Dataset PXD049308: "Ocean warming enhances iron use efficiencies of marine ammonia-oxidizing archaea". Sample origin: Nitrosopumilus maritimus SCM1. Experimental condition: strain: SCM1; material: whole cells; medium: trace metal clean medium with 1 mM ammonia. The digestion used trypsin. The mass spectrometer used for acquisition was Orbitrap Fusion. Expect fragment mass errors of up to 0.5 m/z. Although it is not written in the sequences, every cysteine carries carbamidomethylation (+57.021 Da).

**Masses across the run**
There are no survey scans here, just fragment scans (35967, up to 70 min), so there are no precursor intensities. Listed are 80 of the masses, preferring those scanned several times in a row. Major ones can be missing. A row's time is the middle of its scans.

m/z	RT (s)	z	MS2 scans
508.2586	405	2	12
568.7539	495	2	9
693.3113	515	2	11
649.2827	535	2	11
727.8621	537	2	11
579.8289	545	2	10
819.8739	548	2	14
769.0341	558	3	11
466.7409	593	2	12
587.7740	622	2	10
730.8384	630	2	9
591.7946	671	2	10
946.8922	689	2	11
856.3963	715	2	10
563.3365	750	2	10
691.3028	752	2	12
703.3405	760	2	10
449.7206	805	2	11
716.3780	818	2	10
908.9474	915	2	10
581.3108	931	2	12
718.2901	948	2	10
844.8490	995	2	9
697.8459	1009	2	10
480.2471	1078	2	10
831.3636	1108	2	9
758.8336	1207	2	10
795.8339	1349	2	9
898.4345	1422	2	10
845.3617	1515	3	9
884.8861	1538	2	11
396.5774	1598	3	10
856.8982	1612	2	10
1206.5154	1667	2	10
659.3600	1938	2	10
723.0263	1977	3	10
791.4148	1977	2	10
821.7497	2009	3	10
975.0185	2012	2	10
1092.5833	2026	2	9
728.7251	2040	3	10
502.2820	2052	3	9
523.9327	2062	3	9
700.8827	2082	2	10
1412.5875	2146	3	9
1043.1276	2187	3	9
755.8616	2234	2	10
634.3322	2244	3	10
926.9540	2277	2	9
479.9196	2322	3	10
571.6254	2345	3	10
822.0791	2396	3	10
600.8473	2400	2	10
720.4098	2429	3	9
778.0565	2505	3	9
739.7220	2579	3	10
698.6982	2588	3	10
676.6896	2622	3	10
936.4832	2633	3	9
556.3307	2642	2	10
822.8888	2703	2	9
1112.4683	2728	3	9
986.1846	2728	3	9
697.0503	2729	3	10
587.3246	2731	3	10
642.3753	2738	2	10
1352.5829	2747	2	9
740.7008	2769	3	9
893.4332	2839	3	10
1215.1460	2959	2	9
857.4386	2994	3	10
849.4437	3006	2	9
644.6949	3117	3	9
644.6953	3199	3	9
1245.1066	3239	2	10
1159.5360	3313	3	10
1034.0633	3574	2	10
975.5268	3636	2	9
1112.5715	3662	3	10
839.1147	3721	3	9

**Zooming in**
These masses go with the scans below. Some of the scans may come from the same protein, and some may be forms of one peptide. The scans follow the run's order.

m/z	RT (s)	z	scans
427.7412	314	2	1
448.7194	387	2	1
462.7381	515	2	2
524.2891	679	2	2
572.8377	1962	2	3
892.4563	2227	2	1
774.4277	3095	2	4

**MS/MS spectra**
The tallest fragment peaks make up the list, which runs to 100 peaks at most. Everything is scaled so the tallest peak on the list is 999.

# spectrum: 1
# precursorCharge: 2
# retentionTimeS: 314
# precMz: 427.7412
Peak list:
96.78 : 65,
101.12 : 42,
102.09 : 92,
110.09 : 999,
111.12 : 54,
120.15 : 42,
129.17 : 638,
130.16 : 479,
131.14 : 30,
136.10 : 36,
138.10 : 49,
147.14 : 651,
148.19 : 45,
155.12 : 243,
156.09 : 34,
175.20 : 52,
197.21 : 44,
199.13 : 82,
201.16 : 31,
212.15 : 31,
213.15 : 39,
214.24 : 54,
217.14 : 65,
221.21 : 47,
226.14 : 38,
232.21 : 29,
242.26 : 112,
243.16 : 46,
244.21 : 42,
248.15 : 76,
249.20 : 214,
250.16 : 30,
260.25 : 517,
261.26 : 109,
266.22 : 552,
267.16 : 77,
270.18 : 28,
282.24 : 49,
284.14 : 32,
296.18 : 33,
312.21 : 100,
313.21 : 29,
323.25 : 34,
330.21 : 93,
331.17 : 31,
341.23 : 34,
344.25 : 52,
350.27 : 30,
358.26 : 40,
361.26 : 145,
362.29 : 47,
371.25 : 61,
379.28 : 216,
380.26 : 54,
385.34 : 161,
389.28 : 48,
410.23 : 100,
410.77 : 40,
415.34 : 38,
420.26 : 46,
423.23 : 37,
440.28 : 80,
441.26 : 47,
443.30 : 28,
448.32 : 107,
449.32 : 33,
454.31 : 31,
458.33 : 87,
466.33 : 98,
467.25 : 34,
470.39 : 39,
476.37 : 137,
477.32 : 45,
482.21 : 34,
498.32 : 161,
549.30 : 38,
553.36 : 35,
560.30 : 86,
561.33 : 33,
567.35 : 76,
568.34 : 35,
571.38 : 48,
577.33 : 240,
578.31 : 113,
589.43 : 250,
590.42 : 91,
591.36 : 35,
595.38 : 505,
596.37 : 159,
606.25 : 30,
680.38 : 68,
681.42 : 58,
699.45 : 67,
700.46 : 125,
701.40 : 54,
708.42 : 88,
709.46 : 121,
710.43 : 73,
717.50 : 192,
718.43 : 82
Peak labels:
ion	m/z
y1 +K	147.14
y2 +I	260.25
y3 +E	389.28
y4 +S	476.37
y5 +I	589.43
y6 +Q	717.50
b2 +HQ	266.22
b3 +I	379.28
b4 +S	466.33
b5 +E	595.38
b6 +I	708.42
y1-H2O	129.17
y2-H2O	242.26
y3-H2O	371.25
y4-H2O	458.33
y5-H2O	571.38
y6-H2O	699.45
y6-NH3	700.46
b2-H2O	248.15
b2-NH3	249.20
b3-H2O	361.26
b4-H2O	448.32
b5-H2O	577.33
b3 isotope	380.26
b4 isotope	467.25
y4 isotope	477.32
y5 isotope	590.42
b5 isotope	596.37
y6-NH3 isotope	701.40
y6 isotope	718.43
Proposed peptide: HQISEIK [confident]
From: histidine kinase (Nmar_1207, A9A5U8)

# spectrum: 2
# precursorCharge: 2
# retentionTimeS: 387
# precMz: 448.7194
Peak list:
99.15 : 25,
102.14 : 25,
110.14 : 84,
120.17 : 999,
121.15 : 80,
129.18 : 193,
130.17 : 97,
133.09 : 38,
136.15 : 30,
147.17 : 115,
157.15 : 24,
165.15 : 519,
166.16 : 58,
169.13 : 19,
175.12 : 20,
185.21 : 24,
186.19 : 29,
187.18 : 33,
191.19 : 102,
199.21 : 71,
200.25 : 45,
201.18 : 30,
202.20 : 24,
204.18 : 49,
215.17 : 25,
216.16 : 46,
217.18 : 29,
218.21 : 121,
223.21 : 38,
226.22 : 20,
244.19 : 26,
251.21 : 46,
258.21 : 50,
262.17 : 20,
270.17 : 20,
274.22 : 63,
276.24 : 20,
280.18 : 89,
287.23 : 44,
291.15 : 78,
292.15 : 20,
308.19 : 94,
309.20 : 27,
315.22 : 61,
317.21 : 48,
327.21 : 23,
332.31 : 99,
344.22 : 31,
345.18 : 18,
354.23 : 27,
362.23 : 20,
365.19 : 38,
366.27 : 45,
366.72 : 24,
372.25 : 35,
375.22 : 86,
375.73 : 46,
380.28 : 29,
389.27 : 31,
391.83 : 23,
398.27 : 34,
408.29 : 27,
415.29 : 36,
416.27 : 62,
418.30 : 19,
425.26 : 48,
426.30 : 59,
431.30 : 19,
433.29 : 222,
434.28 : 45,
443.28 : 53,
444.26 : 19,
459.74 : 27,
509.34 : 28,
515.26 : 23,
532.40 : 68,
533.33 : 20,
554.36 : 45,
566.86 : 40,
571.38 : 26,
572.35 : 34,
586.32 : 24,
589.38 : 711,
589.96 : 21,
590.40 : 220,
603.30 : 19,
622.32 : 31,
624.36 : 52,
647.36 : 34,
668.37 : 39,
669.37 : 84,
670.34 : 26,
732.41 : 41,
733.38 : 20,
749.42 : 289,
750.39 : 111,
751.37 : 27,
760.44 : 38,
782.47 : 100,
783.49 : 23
Peak labels:
ion	m/z
y1 +K	147.17
y2 +A	218.21
y3 +N	332.31
y4 +T	433.29
y5 +V	532.40
y6 +G	589.38
y7 +C	749.42
y7^2+	375.22
b2 +FC	308.19
b3 +G	365.19
b7	750.39
y1-H2O	129.18
y3-NH3	315.22
y4-H2O	415.29
y4-NH3	416.27
y6-H2O	571.38
y6-NH3	572.35
a2	280.18
y4 isotope	434.28
y5 isotope	533.33
b7 isotope	751.37
Proposed peptide: FCGVTNAK [confident]
From: Roadblock/LAMTOR2 domain-containing protein (Nmar_1350, A9A2K7)

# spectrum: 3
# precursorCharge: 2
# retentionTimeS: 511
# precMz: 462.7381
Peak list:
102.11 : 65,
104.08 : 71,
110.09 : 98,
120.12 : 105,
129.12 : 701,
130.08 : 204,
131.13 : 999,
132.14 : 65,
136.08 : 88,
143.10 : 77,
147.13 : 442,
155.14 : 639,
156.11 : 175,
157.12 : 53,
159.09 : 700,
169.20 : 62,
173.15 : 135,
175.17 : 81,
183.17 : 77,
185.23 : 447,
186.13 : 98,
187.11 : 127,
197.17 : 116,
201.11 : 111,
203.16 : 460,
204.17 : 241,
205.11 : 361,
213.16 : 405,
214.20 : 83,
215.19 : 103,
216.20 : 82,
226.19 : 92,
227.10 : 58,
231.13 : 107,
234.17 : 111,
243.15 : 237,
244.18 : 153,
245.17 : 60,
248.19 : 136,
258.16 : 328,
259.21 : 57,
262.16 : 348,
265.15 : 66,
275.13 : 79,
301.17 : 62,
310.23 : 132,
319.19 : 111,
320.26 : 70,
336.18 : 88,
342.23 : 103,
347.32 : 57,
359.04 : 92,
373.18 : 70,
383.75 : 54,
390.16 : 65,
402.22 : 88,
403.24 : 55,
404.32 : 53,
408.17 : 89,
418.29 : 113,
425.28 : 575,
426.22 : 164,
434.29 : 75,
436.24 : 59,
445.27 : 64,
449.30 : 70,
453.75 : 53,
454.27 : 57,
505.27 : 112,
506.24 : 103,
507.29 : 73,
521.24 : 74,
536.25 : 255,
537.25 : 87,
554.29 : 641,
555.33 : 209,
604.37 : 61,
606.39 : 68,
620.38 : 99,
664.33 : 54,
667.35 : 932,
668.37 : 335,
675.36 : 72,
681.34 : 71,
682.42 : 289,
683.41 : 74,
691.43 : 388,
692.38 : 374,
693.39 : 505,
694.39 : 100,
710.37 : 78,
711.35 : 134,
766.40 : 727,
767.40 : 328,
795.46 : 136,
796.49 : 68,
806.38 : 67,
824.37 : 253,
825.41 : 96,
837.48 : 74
Peak labels:
ion	m/z
y1 +K	147.13
y2 +D	262.16
y3 +Y	425.28
y4 +E	554.29
y5 +I	667.35
y6 +V	766.40
y6^2+	383.75
y7 +A	837.48
b2 +SA	159.09
b3 +V	258.16
y1-H2O	129.12
y3-NH3	408.17
y4-H2O	536.25
a2	131.13
p-H2O^2+	453.75
Y immonium	136.08
y3 isotope	426.22
y4 isotope	555.33
y5 isotope	668.37
y6 isotope	767.40
Proposed peptide: SAVIEYDK [confident]
From: Roadblock/LAMTOR2 domain-containing protein (Nmar_1350, A9A2K7)

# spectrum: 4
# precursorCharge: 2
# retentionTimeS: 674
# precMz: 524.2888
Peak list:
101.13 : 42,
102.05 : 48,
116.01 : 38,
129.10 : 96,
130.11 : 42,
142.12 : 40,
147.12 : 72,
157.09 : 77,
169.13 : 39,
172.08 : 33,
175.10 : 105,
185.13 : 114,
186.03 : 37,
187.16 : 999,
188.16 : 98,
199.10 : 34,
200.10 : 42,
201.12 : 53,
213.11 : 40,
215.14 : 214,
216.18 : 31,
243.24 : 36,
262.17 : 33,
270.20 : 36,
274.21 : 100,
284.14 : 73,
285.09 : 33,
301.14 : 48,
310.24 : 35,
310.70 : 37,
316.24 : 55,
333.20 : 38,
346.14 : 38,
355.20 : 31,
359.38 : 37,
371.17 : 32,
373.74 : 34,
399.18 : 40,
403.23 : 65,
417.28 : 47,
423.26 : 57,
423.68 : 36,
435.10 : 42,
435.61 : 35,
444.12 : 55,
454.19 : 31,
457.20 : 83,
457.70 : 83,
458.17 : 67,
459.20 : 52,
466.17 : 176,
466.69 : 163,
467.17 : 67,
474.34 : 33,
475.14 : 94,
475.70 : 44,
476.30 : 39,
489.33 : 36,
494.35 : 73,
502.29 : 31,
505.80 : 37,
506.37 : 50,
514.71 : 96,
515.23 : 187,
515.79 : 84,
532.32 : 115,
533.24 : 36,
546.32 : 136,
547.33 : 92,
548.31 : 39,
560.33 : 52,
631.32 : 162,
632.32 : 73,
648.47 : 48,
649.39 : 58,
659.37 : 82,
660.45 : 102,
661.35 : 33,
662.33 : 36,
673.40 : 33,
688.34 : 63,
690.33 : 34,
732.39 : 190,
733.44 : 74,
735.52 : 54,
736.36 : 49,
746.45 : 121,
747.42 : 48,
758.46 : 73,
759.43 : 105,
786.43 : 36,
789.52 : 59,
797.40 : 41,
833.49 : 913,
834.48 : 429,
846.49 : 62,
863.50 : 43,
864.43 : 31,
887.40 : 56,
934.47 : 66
Peak labels:
ion	m/z
y1 +R	175.10
y2 +V	274.21
y3 +E	403.23
y4 +E	532.32
y5 +V	631.32
y6 +T	732.39
y7 +T	833.49
b2 +TI	215.14
b3 +T	316.24
b4 +T	417.28
y1-H2O	157.09
b4-H2O	399.18
a2	187.16
y4 isotope	533.24
y5 isotope	632.32
y6 isotope	733.44
y7 isotope	834.48
Proposed peptide: TITTVEEVR [confident]
From: histidine kinase (Nmar_1207, A9A5U8)

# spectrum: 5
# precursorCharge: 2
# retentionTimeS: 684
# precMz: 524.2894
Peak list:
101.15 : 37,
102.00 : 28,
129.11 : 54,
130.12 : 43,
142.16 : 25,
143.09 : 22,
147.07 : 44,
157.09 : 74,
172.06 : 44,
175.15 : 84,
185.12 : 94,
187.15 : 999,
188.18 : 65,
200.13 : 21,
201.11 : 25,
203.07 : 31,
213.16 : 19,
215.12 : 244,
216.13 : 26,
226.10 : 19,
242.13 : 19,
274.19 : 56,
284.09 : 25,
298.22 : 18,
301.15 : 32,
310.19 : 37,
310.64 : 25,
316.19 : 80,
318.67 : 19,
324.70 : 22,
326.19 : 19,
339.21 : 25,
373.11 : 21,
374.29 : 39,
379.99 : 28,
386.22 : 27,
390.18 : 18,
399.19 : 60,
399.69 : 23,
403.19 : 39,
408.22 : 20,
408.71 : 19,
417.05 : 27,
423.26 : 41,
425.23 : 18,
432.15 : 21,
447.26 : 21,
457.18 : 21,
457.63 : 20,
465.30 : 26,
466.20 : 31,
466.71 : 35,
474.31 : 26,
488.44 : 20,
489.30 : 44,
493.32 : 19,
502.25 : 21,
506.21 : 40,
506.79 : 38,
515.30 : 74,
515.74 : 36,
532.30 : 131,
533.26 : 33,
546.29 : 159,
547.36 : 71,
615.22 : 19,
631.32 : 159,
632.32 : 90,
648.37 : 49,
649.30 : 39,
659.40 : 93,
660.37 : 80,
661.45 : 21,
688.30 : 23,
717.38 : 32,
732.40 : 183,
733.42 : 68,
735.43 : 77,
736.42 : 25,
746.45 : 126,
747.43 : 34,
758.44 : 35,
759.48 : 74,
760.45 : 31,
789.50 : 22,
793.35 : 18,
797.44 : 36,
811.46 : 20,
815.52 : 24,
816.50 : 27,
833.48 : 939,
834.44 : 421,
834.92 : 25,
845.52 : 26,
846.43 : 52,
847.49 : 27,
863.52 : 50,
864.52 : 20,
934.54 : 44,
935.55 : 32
The same precursor as scan 4 and at about the same time. Shared peaks include that scan's b3, y1, y2, y3, y4, y5, y6 and y7.
Peak labels:
ion	m/z
y1 +R	175.15
y2 +V	274.19
y3 +E	403.19
y4 +E	532.30
y5 +V	631.32
y6 +T	732.40
y7 +T	833.48
b2 +TI	215.12
b3 +T	316.19
y1-H2O	157.09
y3-NH3	386.22
y7-H2O	815.52
b3-H2O	298.22
b4-H2O	399.19
a2	187.15
a7	746.45
y4 isotope	533.26
y6 isotope	733.42
y7 isotope	834.44
Proposed peptide: TITTVEEVR [confident]
From: histidine kinase (Nmar_1207, A9A5U8)

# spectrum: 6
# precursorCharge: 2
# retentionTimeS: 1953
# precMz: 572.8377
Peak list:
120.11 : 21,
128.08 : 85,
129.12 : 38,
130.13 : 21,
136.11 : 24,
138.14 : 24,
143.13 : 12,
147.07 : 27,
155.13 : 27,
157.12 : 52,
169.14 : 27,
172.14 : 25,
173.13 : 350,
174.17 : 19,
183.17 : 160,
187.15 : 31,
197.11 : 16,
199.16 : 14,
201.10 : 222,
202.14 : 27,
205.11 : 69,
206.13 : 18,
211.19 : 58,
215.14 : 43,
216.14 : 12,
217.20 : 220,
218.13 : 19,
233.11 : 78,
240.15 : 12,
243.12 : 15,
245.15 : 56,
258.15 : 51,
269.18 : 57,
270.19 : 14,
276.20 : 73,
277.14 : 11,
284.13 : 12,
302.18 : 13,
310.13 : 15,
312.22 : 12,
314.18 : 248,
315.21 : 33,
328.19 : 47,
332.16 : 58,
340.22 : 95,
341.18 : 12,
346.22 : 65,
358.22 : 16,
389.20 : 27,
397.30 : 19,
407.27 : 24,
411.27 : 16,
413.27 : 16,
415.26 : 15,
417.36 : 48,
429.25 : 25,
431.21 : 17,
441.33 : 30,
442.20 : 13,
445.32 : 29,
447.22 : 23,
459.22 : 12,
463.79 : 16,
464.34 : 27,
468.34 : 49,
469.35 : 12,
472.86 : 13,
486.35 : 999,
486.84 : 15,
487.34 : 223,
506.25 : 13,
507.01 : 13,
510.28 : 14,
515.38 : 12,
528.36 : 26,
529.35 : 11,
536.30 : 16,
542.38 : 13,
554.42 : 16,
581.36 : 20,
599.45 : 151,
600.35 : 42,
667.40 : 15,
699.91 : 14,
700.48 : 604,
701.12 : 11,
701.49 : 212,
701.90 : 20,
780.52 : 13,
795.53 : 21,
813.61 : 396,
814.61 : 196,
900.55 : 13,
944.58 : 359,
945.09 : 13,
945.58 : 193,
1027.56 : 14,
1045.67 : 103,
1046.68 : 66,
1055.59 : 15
Peak labels:
ion	m/z
y1 +K	147.07
y2 +E	276.20
y3 +L	389.20
y4 +P	486.35
y5 +I	599.45
y6 +T	700.48
y7 +I	813.61
y7^2+	407.27
y8 +M	944.58
y9 +T	1045.67
b2 +VT	201.10
b3 +M	332.16
b4 +I	445.32
y2-H2O	258.15
y4-H2O	468.34
y7-H2O	795.53
b2-H2O	183.17
b3-H2O	314.18
b5-H2O	528.36
a2	173.13
a4	417.36
b5-H2O isotope	529.35
y5 isotope	600.35
y7 isotope	814.61
y9 isotope	1046.68
Proposed peptide: VTMITIPLEK [confident]
From: Roadblock/LAMTOR2 domain-containing protein (Nmar_1350, A9A2K7)

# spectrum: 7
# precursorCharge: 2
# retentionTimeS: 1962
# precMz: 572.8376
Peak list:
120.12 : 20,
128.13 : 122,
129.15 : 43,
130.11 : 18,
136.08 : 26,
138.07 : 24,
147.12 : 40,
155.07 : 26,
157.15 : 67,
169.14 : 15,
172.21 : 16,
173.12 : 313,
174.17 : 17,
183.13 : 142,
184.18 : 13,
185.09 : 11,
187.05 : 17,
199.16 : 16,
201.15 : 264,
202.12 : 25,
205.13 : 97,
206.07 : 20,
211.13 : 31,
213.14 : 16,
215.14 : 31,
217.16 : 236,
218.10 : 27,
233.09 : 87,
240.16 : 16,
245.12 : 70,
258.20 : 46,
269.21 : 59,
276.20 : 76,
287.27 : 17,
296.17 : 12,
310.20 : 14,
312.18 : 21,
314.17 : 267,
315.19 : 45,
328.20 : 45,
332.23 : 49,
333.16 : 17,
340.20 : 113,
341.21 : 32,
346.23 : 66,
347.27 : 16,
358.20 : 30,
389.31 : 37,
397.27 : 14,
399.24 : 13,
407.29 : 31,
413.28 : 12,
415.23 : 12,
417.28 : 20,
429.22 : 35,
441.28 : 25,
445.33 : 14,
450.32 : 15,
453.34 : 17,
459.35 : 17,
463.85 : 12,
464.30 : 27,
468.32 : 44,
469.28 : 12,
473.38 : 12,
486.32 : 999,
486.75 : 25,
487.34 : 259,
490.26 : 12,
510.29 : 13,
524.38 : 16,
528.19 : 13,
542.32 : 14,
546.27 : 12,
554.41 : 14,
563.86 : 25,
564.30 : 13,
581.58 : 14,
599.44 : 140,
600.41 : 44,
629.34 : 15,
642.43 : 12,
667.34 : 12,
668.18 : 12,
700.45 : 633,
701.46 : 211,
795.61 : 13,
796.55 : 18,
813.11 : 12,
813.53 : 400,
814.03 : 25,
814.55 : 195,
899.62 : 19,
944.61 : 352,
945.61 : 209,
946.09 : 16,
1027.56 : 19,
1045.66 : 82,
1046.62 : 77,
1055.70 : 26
Same precursor as scan 6 and at about the same time. Shared peaks include that scan's y3, y4, y5, y6, y7, y7^2+, y8 and y9.
Peak labels:
ion	m/z
y1 +K	147.12
y2 +E	276.20
y3 +L	389.31
y4 +P	486.32
y5 +I	599.44
y6 +T	700.45
y7 +I	813.53
y7^2+	407.29
y8 +M	944.61
y9 +T	1045.66
b2 +VT	201.15
b3 +M	332.23
y2-H2O	258.20
y4-H2O	468.32
b2-H2O	183.13
b3-H2O	314.17
a2	173.12
a4	417.28
p-H2O^2+	563.86
y5 isotope	600.41
y6 isotope	701.46
y8 isotope	945.61
Proposed peptide: VTMITIPLEK [confident]
From: Roadblock/LAMTOR2 domain-containing protein (Nmar_1350, A9A2K7)

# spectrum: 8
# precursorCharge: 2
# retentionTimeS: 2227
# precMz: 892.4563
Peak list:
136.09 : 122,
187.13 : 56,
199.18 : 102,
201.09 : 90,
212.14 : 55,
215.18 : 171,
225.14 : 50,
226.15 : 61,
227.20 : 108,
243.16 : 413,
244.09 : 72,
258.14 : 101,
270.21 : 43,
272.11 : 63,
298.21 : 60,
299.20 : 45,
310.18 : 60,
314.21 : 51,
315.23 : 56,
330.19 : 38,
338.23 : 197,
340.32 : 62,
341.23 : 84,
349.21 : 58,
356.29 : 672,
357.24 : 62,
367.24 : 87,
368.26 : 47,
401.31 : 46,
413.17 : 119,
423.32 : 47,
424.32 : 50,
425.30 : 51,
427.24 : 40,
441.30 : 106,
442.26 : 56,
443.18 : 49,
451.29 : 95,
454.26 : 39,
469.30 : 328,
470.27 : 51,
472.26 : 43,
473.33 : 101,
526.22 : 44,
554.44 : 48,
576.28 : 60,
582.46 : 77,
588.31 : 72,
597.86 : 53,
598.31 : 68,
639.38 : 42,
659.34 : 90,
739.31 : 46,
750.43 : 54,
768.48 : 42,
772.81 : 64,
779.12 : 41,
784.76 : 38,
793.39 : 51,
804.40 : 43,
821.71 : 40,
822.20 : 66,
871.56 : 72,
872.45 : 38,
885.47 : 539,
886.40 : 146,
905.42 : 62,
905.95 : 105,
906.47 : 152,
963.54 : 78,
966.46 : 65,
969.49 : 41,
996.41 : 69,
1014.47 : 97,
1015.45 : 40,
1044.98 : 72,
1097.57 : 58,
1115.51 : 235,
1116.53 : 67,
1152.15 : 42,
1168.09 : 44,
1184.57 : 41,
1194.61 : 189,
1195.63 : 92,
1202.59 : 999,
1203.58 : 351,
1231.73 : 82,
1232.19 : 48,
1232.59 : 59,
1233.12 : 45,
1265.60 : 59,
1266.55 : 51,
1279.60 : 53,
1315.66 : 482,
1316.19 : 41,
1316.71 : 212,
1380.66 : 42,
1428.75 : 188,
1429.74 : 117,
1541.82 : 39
Peak labels:
ion	m/z
y2 +YK	310.18
y3 +Y	473.33
y4 +D	588.31
y5 +A	659.34
y7 +PE	885.47
y8 +E	1014.47
y9 +T	1115.51
y10 +S	1202.59
y11 +I	1315.66
y12 +L	1428.75
y13 +L	1541.82
b2 +EL	243.16
b3 +L	356.29
b4 +L	469.30
b5 +I	582.46
y8-H2O	996.41
y9-H2O	1097.57
y10-H2O	1184.57
b2-H2O	225.14
b3-H2O	338.23
b4-H2O	451.29
a2	215.18
a4	441.30
a5	554.44
a8	871.56
Y immonium	136.09
b3 isotope	357.24
b4 isotope	470.27
y7 isotope	886.40
y8 isotope	1015.45
y9 isotope	1116.53
y10 isotope	1203.58
y12 isotope	1429.74
Proposed peptide: ELLLISTEPEADYYK [confident]
From: Roadblock/LAMTOR2 domain-containing protein (Nmar_1350, A9A2K7)

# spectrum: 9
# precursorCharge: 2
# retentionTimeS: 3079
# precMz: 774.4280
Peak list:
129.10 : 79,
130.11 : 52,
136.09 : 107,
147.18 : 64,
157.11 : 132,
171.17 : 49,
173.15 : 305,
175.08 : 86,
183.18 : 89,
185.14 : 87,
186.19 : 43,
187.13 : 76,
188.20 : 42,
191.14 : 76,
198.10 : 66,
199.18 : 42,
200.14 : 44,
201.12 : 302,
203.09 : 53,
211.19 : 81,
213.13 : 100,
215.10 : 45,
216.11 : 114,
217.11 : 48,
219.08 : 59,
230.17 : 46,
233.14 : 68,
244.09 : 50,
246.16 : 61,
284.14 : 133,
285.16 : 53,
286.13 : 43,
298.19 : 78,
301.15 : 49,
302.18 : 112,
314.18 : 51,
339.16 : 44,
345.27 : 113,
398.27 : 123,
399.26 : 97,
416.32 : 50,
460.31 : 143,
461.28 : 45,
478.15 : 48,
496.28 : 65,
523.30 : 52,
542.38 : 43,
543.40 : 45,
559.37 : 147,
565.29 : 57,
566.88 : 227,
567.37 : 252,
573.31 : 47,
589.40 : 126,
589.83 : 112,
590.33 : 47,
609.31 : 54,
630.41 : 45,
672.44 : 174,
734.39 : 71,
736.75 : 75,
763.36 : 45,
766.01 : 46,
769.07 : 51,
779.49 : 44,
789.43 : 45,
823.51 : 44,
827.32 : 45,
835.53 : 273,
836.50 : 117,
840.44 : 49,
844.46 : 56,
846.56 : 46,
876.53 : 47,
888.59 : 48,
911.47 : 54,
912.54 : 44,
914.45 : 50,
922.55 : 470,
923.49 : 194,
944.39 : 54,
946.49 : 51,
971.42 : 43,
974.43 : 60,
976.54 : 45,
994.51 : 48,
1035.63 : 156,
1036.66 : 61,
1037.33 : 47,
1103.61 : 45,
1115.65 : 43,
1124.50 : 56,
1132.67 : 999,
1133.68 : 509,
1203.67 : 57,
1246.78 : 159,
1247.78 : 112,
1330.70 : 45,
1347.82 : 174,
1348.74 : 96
Peak labels:
ion	m/z
y1 +R	175.08
y2 +A	246.16
y3 +V	345.27
y4 +D	460.31
y5 +V	559.37
y6 +L	672.44
y7 +Y	835.53
y8 +S	922.55
y9 +L	1035.63
y10 +P	1132.67
y10^2+	566.88
y11 +N	1246.78
y12 +T	1347.82
b2 +SI	201.12
b3 +T	302.18
b4 +N	416.32
b8	876.53
b11 +LVD	1203.67
y1-H2O	157.11
y5-NH3	542.38
y10-NH3	1115.65
b2-H2O	183.18
b3-H2O	284.14
b4-H2O	398.27
b5-NH3	496.28
b6-NH3	609.31
a2	173.15
Y immonium	136.09
y4 isotope	461.28
y7 isotope	836.50
y8 isotope	923.49
y9 isotope	1036.66
y10 isotope	1133.68
y11 isotope	1247.78
y12 isotope	1348.74
Proposed peptide: SITNPLSYLVDVAR [confident]
From: histidine kinase (Nmar_1207, A9A5U8)

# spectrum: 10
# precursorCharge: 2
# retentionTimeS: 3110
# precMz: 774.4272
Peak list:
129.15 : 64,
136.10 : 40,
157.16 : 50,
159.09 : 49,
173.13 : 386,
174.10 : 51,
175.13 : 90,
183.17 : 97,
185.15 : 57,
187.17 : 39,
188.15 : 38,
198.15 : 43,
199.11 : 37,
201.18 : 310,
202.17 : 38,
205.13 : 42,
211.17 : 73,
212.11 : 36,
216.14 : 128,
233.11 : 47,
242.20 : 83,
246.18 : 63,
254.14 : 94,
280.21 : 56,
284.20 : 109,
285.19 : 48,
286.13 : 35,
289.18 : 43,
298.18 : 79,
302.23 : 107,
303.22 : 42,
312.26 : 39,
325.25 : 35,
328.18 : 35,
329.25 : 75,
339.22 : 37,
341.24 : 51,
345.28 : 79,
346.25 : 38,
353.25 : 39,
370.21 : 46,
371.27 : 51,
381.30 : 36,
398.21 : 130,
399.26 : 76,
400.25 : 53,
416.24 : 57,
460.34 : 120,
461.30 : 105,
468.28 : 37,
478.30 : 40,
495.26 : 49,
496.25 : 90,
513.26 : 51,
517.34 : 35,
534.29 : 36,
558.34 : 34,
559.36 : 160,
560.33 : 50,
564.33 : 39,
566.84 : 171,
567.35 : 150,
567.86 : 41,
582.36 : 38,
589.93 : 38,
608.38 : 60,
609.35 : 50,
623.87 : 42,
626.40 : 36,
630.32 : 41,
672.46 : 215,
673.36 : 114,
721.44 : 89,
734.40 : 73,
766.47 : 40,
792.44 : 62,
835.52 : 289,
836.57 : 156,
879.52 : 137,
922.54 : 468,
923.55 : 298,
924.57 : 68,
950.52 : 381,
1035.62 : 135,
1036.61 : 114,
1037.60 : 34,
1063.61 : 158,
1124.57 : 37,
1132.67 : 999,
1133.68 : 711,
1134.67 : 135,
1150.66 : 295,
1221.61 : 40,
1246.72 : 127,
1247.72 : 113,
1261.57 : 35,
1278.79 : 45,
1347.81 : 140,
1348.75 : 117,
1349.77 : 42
Same precursor as scan 9. Shared peaks include scan 9's y6, y7, y8, y9, y10, y10^2+, y11 and y12.
Peak labels:
ion	m/z
y1 +R	175.13
y2 +A	246.18
y3 +V	345.28
y4 +D	460.34
y5 +V	559.36
y6 +L	672.46
y7 +Y	835.52
y8 +S	922.54
y9 +L	1035.62
y10 +P	1132.67
y10^2+	566.84
y11 +N	1246.72
y11^2+	623.87
y12 +T	1347.81
b2 +SI	201.18
b3 +T	302.23
b4 +N	416.24
b5 +P	513.26
b6 +L	626.40
y1-H2O	157.16
b2-H2O	183.17
b3-H2O	284.20
b4-H2O	398.21
b5-H2O	495.26
b5-NH3	496.25
b6-H2O	608.38
a2	173.13
Y immonium	136.10
y5 isotope	560.33
y6 isotope	673.36
y7 isotope	836.57
y8 isotope	923.55
y10 isotope	1133.68
y11 isotope	1247.72
y12 isotope	1348.75
Proposed peptide: SITNPLSYLVDVAR [confident]
From: histidine kinase (Nmar_1207, A9A5U8)

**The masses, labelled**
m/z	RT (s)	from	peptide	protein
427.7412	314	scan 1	HQISEIK	histidine kinase (A9A5U8)
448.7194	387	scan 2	FCGVTNAK	Roadblock/LAMTOR2 domain-containing protein (A9A2K7)
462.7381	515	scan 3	SAVIEYDK	Roadblock/LAMTOR2 domain-containing protein (A9A2K7)
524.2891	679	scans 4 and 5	TITTVEEVR	histidine kinase (A9A5U8)
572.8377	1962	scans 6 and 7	VTMITIPLEK	Roadblock/LAMTOR2 domain-containing protein (A9A2K7)
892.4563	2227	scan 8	ELLLISTEPEADYYK	Roadblock/LAMTOR2 domain-containing protein (A9A2K7)
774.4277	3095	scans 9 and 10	SITNPLSYLVDVAR	histidine kinase (A9A5U8)

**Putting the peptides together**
- Scans 1, 4, 5, 9 and 10: 3 peptides of histidine kinase (Nmar_1207, A9A5U8). These scans cover residues 18-26, 295-308 and 322-328 of its 577 residues.
- Scans 2, 3, 6, 7 and 8: 4 peptides of Roadblock/LAMTOR2 domain-containing protein (Nmar_1350, A9A2K7). These scans cover residues 19-26, 73-90 and 92-106 of its 116 residues.